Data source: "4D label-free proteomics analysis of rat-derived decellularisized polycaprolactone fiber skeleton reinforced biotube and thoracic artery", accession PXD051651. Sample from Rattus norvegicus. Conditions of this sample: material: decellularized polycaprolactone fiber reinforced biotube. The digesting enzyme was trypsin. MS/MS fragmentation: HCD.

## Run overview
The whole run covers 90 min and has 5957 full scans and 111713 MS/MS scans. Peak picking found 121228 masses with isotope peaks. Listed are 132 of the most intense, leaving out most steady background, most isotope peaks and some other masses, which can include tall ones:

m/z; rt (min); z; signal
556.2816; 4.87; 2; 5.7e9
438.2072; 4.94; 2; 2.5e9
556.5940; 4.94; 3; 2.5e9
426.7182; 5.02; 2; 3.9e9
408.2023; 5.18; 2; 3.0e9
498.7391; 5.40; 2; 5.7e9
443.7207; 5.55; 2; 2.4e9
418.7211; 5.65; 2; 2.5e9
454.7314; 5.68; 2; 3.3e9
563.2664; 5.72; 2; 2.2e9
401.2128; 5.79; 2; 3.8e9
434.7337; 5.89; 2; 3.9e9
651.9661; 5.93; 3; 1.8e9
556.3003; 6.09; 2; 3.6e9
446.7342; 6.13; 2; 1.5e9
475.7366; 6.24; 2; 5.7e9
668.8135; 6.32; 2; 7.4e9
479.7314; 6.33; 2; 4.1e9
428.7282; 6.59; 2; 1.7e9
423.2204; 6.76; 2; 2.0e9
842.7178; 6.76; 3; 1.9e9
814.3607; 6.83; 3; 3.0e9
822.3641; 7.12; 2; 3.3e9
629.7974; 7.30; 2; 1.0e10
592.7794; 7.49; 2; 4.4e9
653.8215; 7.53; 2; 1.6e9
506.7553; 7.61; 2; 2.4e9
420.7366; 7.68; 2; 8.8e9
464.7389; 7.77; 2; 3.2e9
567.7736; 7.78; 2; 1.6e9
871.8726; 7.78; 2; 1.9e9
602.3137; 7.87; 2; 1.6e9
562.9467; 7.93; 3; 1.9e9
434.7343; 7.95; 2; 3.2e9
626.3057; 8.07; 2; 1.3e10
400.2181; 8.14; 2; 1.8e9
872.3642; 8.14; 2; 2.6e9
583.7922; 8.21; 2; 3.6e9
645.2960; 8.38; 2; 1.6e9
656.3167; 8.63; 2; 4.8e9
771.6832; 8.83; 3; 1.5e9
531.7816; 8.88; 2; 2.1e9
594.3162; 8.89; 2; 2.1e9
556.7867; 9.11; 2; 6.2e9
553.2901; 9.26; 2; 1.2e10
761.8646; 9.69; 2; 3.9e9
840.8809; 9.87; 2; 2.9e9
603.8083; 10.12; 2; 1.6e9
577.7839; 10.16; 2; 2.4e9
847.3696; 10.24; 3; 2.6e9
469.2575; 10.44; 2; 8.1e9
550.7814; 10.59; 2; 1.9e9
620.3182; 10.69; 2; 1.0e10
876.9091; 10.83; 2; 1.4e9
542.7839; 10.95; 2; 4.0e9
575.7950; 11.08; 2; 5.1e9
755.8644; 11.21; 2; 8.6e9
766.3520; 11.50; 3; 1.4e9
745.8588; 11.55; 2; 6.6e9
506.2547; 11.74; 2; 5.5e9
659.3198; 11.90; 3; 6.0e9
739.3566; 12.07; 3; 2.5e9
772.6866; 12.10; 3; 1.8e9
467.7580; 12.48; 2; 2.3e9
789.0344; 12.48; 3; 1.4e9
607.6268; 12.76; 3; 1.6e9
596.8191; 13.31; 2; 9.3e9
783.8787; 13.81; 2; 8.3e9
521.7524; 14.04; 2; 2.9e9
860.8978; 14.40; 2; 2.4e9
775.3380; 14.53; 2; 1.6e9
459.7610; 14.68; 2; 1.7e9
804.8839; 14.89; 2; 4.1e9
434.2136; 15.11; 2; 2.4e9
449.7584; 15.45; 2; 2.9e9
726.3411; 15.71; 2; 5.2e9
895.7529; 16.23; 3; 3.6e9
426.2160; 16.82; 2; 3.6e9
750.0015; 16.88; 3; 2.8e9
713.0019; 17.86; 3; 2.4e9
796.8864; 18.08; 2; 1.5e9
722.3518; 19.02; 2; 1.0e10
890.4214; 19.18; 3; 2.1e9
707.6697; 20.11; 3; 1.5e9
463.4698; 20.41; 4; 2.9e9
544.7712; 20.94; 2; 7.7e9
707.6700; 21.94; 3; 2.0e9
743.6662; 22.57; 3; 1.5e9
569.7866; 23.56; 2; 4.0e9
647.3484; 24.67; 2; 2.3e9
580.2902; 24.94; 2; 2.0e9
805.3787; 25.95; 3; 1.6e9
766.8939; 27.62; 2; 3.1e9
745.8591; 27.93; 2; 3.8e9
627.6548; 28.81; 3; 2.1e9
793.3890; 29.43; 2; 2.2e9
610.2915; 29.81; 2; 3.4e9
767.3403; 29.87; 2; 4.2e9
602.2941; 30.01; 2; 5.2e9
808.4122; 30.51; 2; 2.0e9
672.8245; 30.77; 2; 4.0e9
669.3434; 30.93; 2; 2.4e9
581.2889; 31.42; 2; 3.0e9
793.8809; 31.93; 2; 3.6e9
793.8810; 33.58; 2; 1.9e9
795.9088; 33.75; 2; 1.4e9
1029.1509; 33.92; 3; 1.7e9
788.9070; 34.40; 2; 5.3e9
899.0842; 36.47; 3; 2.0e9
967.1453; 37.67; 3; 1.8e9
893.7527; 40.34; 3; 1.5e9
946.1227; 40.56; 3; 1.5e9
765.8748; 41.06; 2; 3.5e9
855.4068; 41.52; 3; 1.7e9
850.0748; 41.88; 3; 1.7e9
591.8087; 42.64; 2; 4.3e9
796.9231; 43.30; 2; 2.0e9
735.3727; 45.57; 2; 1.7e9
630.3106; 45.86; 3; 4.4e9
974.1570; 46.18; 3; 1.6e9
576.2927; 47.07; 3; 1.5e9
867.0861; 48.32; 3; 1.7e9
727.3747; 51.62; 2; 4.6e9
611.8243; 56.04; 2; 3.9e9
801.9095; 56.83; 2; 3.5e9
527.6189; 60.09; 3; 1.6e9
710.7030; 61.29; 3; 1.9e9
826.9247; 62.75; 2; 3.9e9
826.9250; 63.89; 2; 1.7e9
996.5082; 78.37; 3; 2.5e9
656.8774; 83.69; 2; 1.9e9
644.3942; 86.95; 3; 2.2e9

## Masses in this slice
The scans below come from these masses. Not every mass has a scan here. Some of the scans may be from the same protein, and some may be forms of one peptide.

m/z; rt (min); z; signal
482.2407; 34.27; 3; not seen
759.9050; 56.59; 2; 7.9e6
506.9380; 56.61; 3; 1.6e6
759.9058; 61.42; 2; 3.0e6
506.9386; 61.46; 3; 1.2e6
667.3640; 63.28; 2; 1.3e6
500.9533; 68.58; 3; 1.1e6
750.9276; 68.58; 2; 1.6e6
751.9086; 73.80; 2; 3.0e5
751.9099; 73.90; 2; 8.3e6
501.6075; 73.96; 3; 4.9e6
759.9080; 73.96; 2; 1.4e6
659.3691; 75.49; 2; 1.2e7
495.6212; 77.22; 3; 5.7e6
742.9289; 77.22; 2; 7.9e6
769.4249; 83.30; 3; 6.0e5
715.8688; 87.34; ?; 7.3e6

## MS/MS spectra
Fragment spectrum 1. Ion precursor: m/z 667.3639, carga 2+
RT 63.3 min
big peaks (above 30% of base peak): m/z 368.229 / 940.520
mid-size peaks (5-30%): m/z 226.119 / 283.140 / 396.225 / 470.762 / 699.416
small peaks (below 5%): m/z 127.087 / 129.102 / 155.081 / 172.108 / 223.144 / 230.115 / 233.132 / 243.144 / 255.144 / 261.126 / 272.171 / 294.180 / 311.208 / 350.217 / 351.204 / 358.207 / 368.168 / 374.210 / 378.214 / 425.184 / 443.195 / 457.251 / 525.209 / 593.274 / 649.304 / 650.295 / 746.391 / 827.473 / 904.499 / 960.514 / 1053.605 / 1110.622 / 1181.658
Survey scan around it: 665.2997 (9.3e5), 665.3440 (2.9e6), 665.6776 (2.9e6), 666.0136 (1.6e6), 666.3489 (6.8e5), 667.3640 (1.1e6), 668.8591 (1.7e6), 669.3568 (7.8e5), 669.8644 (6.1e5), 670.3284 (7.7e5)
Peptide call: M[+15.9949]LITIMGTVKPN [75%]; else something else [25%]
Source protein: a variant or close relative of Galectin-3 (Lgals3, P08699), if the peptide is right
Marked peaks: 230.115 is y2 | 233.132 is a2 | 261.126 is b2 | 358.207 is y3 | 374.210 is b3 | 457.251 is b4-18 | 746.391 is y7 | 960.514 is y9

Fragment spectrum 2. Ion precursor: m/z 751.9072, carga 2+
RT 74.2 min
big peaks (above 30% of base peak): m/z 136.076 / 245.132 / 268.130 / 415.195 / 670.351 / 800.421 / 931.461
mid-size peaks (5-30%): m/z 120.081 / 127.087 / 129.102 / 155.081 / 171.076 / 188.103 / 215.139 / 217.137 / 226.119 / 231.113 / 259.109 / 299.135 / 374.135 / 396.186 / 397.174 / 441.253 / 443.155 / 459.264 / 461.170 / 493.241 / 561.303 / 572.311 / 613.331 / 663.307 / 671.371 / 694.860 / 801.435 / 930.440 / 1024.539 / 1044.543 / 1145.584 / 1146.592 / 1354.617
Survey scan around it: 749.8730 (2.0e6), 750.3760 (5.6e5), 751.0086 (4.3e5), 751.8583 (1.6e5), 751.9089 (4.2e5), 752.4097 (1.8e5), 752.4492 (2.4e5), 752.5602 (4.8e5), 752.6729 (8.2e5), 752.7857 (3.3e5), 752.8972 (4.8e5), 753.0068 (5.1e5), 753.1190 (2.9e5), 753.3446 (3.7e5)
Peptide call: MLITIMGTVKPNAN [90%]
Source protein: a variant or close relative of Galectin-3 (Lgals3, P08699)
Marked peaks: 217.137 is a2 | 245.132 is b2 | 415.195 is y4 | 441.253 is b4-18 | 459.264 is b4 | 800.421 is y8 | 931.461 is y9 | 1044.543 is y10 | 1145.584 is y11 | 1146.592 is y11 iso1

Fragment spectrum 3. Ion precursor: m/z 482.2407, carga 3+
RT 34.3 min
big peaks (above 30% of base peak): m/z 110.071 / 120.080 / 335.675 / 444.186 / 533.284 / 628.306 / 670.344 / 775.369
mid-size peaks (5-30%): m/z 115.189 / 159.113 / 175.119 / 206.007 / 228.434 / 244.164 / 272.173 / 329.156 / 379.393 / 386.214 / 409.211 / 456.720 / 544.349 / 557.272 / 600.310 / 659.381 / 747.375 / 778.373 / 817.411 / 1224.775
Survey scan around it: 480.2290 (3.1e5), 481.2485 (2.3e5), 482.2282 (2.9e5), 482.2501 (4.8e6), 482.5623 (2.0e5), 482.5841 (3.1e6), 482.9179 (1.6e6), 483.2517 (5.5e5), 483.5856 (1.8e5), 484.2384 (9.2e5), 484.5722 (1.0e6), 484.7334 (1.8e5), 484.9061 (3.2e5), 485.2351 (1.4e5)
Peptide call: RGN[+0.9840]DIAFHFNPR [98%]
Source protein: a variant or close relative of Galectin-3 (Lgals3, P08699)
Marked peaks: 110.071 is immonium H | 120.080 is immonium F | 175.119 is y1 | 272.173 is y2 | 329.156 is b3 | 335.675 is y5^2 | 386.214 is y3 | 409.211 is y6^2 | 444.186 is b4 | 456.720 is b8^2 | 533.284 is y4 | 557.272 is b5 | 600.310 is a6 | 628.306 is b6 | 670.344 is y5 | 747.375 is a7 | 775.369 is b7 | 817.411 is y6

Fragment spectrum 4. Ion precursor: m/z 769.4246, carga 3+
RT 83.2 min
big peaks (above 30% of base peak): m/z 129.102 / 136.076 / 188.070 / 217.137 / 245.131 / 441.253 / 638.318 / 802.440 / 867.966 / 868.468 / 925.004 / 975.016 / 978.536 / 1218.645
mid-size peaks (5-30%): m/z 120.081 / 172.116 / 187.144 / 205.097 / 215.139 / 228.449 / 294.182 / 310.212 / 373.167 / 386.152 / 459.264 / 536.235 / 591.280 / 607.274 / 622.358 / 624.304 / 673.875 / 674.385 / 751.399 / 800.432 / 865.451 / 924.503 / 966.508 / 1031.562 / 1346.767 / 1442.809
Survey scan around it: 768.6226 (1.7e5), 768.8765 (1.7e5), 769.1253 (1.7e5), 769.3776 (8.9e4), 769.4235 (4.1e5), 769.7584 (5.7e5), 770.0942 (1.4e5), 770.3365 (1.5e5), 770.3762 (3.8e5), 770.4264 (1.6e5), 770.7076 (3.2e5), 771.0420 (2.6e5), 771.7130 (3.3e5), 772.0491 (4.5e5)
Against scan 2, this peptide measures about 803.45 Da heavier. Shared peaks include that scan's b2 and b4. Moved by the same mass: scan 2's y4 to 1218.645 (y11 here).
Peptide call: MLITIMGTVKPNANSITLNFK [90%]
Source protein: a variant or close relative of Galectin-3 (Lgals3, P08699)
Marked peaks: 120.081 is immonium F | 129.102 is y1-18 | 187.144 is internal IT-28 | 215.139 is internal IT | 217.137 is a2 | 245.131 is b2 | 294.182 is y2 | 441.253 is b4-18 | 459.264 is b4 | 622.358 is y5 | 673.875 is y12^2 | 802.440 is y15^2 | 867.966 is y16^2 | 868.468 is y16^2 iso1 | 924.503 is y17^2 | 925.004 is y17^2 iso1 | 966.508 is y18-17^2 | 975.016 is y18^2 | 1031.562 is y19^2 | 1218.645 is y11 | 1346.767 is y12

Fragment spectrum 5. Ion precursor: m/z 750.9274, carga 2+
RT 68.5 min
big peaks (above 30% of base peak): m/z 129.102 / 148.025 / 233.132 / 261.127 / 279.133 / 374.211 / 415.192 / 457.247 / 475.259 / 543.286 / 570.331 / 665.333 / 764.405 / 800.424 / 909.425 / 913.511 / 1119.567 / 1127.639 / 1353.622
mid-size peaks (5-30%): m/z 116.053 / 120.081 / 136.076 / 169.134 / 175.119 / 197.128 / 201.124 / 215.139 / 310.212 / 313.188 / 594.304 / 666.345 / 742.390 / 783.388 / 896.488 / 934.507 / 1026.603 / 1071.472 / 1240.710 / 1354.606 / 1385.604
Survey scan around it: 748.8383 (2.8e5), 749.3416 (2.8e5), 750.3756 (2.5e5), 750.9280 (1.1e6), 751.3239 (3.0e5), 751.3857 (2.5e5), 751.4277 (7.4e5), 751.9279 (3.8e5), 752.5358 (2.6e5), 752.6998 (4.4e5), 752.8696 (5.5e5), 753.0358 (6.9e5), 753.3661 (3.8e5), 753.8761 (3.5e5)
Peptide call: M[+15.9949]LITIIGTVKPNAN [99%]
Source protein: Galectin-3 (Lgals3, P08699)
Marked peaks: 197.128 is b2-64 | 201.124 is internal TV | 215.139 is internal IT | 233.132 is a2 | 261.127 is b2 | 310.212 is b3-64 | 374.211 is b3 | 415.192 is y4 | 457.247 is b4-18 | 475.259 is b4 | 543.286 is y5 | 570.331 is b5-18 | 783.388 is y8-17 | 800.424 is y8 | 896.488 is y9-17 | 913.511 is y9 | 1026.603 is y10 | 1127.639 is y11 | 1240.710 is y12

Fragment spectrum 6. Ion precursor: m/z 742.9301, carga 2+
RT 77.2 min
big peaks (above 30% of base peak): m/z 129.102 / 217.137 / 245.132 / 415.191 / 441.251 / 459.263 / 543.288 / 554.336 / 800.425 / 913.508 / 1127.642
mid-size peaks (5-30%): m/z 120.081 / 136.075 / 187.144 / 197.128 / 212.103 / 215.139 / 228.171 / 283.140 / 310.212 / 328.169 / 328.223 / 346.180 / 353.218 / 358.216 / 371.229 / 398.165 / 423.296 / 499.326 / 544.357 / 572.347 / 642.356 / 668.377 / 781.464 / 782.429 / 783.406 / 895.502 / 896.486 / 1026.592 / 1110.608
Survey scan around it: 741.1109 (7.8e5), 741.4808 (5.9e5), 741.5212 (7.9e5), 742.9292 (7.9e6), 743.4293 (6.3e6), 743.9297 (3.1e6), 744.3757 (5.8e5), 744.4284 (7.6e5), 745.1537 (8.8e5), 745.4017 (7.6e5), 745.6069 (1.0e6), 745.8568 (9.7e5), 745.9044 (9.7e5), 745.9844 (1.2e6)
Compared with scan 5, this peptide measures about 15.99 Da lighter. Shared peaks include that scan's y4, y5, y8, y9, y10 and y11. Shifted by that mass: scan 5's b2 to 245.132, b3 to 358.216, b4 to 459.263.
Peptide call: MLITIIGTVKPNAN [99%]
Source protein: Galectin-3 (Lgals3, P08699)
Marked peaks: 187.144 is internal IT-28 | 197.128 is internal IT-18 | 212.103 is internal PN | 215.139 is internal IT | 217.137 is a2 | 228.171 is internal VK | 245.132 is b2 | 283.140 is internal PNA | 310.212 is internal LIT-18 | 328.223 is internal LIT | 358.216 is b3 | 371.229 is internal IGTV | 398.165 is y4-17 | 415.191 is y4 | 441.251 is b4-18 | 459.263 is b4 | 543.288 is y5 | 554.336 is b5-18 | 572.347 is b5 | 642.356 is y6 | 783.406 is y8-17 | 800.425 is y8 | 895.502 is y9-18 | 896.486 is y9-17 | 913.508 is y9 | 1026.592 is y10 | 1110.608 is y11-17 | 1127.642 is y11

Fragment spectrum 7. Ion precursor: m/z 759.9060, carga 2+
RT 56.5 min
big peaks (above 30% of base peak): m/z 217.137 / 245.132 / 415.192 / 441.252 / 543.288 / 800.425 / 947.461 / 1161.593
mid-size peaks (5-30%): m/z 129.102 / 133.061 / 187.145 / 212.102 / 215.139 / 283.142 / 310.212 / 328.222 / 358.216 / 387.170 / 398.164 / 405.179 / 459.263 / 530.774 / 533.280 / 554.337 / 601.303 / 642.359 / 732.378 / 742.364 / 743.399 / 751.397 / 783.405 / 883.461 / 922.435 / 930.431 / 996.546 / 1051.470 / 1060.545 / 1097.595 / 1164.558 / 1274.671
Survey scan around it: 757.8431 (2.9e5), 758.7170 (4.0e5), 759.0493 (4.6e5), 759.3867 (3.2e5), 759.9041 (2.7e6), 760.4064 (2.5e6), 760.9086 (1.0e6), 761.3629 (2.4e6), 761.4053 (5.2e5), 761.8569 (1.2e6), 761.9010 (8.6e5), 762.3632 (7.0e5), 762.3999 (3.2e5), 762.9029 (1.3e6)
Against scan 2, this peptide measures about 16.00 Da heavier. Recurring here: scan 2's b2, b4, y4 and y8. Moved by the same mass: that scan's y9 to 947.461, y10 to 1060.545, y11 to 1161.593.
Peptide call: MLITIM[+15.9949]GTVKPNAN [99%]
Source protein: a variant or close relative of Galectin-3 (Lgals3, P08699)
Marked peaks: 133.061 is y1 | 187.145 is internal IT-28 | 212.102 is internal PN | 215.139 is internal IT | 217.137 is a2 | 245.132 is b2 | 283.142 is internal PNA | 310.212 is internal LIT-18 | 328.222 is internal LIT | 358.216 is b3 | 398.164 is y4-17 | 405.179 is internal M[+15.9949]GTV | 415.192 is y4 | 441.252 is b4-18 | 459.263 is b4 | 530.774 is y10^2 | 543.288 is y5 | 554.337 is b5-18 | 642.359 is y6 | 743.399 is y7 | 751.397 is precursor-17^2 | 783.405 is y8-17 | 800.425 is y8 | 883.461 is y9-64 | 930.431 is y9-17 | 947.461 is y9 | 996.546 is y10-64 | 1060.545 is y10 | 1097.595 is y11-64 | 1161.593 is y11 | 1274.671 is y12

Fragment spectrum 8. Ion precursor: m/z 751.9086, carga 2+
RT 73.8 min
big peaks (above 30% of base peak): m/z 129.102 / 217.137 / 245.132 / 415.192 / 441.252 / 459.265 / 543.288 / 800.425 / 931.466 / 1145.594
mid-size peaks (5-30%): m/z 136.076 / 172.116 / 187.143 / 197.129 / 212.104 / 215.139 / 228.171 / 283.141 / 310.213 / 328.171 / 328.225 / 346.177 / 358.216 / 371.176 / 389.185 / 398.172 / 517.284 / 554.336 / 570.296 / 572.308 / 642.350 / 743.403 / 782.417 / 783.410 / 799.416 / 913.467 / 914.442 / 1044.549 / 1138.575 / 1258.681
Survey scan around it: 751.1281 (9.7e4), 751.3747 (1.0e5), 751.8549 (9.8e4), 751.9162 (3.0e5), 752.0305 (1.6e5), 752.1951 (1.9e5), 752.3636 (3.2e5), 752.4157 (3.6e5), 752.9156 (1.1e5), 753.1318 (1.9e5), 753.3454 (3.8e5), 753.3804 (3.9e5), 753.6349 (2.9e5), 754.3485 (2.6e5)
Same precursor as scan 2 and at about the same time. Recurring here: scan 2's b2, b4, y4, y8, y9, y10 and y11.
Peptide call: MLITIMGTVKPNAN [99%]
Source protein: a variant or close relative of Galectin-3 (Lgals3, P08699)
Marked peaks: 187.143 is internal IT-28 | 197.129 is internal IT-18 | 212.104 is internal PN | 215.139 is internal IT | 217.137 is a2 | 228.171 is internal VK | 245.132 is b2 | 283.141 is internal PNA | 310.213 is internal LIT-18 | 328.171 is internal TIM-18 | 328.225 is internal LIT | 346.177 is internal TIM | 358.216 is b3 | 389.185 is internal MGTV | 415.192 is y4 | 441.252 is b4-18 | 459.265 is b4 | 543.288 is y5 | 554.336 is b5-18 | 642.350 is y6 | 743.403 is y7 | 782.417 is y8-18 | 800.425 is y8 | 914.442 is y9-17 | 931.466 is y9 | 1044.549 is y10 | 1145.594 is y11 | 1258.681 is y12

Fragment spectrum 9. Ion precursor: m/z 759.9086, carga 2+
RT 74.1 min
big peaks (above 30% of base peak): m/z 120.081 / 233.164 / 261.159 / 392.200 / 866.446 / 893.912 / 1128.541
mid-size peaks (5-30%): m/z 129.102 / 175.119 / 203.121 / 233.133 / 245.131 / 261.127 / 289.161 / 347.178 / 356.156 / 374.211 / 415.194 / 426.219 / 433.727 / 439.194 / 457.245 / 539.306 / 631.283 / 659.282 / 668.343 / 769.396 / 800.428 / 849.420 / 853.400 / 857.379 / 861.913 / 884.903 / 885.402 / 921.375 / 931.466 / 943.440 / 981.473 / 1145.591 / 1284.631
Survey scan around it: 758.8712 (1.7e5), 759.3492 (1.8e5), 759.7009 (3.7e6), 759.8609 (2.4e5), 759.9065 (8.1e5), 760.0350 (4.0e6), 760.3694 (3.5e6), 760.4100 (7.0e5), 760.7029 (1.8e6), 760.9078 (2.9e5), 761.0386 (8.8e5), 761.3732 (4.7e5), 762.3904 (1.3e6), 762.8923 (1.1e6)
Against scan 8, the neutral mass is about 16.00 Da heavier. Recurring here: that scan's y4, y8, y9 and y11. Shifted by that mass: scan 8's b2 to 261.127, b3 to 374.211.
Peptide call: M[+15.9949]LITIMGTVKPNAN [60%]; else something else [40%]
Source protein: a variant or close relative of Galectin-3 (Lgals3, P08699), if the peptide is right
Marked peaks: 233.133 is a2 | 261.127 is b2 | 374.211 is b3 | 392.200 is y8-17^2 | 415.194 is y4 | 457.245 is b4-18 | 800.428 is y8 | 931.466 is y9 | 1145.591 is y11

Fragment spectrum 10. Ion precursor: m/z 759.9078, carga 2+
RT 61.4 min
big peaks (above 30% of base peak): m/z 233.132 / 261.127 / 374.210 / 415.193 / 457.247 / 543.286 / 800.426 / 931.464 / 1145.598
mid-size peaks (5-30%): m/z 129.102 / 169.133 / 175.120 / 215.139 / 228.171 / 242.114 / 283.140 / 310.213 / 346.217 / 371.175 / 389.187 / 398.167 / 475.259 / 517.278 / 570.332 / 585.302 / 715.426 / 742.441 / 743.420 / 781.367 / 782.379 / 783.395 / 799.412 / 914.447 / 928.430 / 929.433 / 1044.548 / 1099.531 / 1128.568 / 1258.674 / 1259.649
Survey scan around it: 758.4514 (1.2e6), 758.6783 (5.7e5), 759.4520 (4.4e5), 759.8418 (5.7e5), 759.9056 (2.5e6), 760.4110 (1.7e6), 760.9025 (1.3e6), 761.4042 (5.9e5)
Same precursor as scan 7, but 5 min later. A modification may sit on another residue here, which would move the fragments between the two sites. Recurring here: that scan's y4, y5 and y8.
Peptide call: M[+15.9949]LITIMGTVKPNAN [99%]
Source protein: a variant or close relative of Galectin-3 (Lgals3, P08699)
Marked peaks: 215.139 is internal IT | 228.171 is internal VK | 233.132 is a2 | 261.127 is b2 | 283.140 is internal PNA | 310.213 is b3-64 | 346.217 is a3 | 374.210 is b3 | 389.187 is internal MGTV | 398.167 is y4-17 | 415.193 is y4 | 457.247 is b4-18 | 475.259 is b4 | 543.286 is y5 | 570.332 is b5-18 | 783.395 is y8-17 | 800.426 is y8 | 914.447 is y9-17 | 931.464 is y9 | 1044.548 is y10 | 1128.568 is y11-17 | 1145.598 is y11 | 1258.674 is y12

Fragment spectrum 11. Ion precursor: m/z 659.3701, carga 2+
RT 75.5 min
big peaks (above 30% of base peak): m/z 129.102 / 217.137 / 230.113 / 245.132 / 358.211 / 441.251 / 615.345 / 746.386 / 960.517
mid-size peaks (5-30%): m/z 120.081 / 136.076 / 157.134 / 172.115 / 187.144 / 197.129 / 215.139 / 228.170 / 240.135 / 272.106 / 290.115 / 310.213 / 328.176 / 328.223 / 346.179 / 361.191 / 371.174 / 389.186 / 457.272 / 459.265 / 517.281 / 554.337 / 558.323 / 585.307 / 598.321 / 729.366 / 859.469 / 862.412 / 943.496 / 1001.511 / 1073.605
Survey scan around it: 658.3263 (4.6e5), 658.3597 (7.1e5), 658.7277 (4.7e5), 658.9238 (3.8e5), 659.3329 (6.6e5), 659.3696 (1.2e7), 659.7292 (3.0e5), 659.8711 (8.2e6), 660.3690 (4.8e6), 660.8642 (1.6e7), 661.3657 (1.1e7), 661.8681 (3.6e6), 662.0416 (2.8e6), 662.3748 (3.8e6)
Against scan 2, the neutral mass is about 185.07 Da lighter. Recurring here: that scan's b2 and b4. Moved by the same mass: scan 2's y8 to 615.345 (y6 here), y9 to 746.386 (y7 here), y10 to 859.469 (y8 here).
Peptide call: MLITIMGTVKPN [99%]
Source protein: a variant or close relative of Galectin-3 (Lgals3, P08699)
Marked peaks: 187.144 is internal IT-28 | 197.129 is internal IT-18 | 215.139 is internal IT | 217.137 is a2 | 228.170 is internal VK | 230.113 is y2 | 245.132 is b2 | 272.106 is internal MGT-18 | 290.115 is internal MGT | 310.213 is internal LIT-18 | 328.223 is internal LIT | 346.179 is internal TIM | 358.211 is b3 | 389.186 is internal MGTV | 441.251 is b4-18 | 457.272 is y4 | 459.265 is b4 | 554.337 is b5-18 | 558.323 is y5 | 598.321 is y6-17 | 615.345 is y6 | 729.366 is y7-17 | 746.386 is y7 | 859.469 is y8 | 943.496 is y9-17 | 960.517 is b9 | 1073.605 is y10

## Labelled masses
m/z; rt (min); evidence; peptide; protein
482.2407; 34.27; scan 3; RGN[+0.9840]DIAFHFNPR; a variant or close relative of Lgals3
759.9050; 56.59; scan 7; MLITIM[+15.9949]GTVKPNAN; a variant or close relative of Lgals3
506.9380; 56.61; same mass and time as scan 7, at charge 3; MLITIM[+15.9949]GTVKPNAN; a variant or close relative of Lgals3
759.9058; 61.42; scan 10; M[+15.9949]LITIMGTVKPNAN; a variant or close relative of Lgals3
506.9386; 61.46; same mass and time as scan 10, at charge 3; M[+15.9949]LITIMGTVKPNAN; a variant or close relative of Lgals3
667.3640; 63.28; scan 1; M[+15.9949]LITIMGTVKPN (uncertain); a variant or close relative of Lgals3, if the peptide is right
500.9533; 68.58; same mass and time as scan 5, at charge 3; M[+15.9949]LITIIGTVKPNAN; Lgals3
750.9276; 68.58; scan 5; M[+15.9949]LITIIGTVKPNAN; Lgals3
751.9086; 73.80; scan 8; MLITIMGTVKPNAN; a variant or close relative of Lgals3
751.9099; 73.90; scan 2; MLITIMGTVKPNAN; a variant or close relative of Lgals3
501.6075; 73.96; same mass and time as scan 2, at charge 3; MLITIMGTVKPNAN; a variant or close relative of Lgals3
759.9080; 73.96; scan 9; M[+15.9949]LITIMGTVKPNAN (uncertain); a variant or close relative of Lgals3, if the peptide is right
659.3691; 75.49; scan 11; MLITIMGTVKPN; a variant or close relative of Lgals3
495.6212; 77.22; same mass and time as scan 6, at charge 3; MLITIIGTVKPNAN; Lgals3
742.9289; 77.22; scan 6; MLITIIGTVKPNAN; Lgals3
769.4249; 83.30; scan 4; MLITIMGTVKPNANSITLNFK; a variant or close relative of Lgals3
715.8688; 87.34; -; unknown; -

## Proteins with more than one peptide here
- Scans 2, 3, 4, 5, 6, 7, 8, 10 and 11: 5 peptides of Galectin-3 (Lgals3, P08699) or of its close relatives. Scans 1 and 9 may belong here too.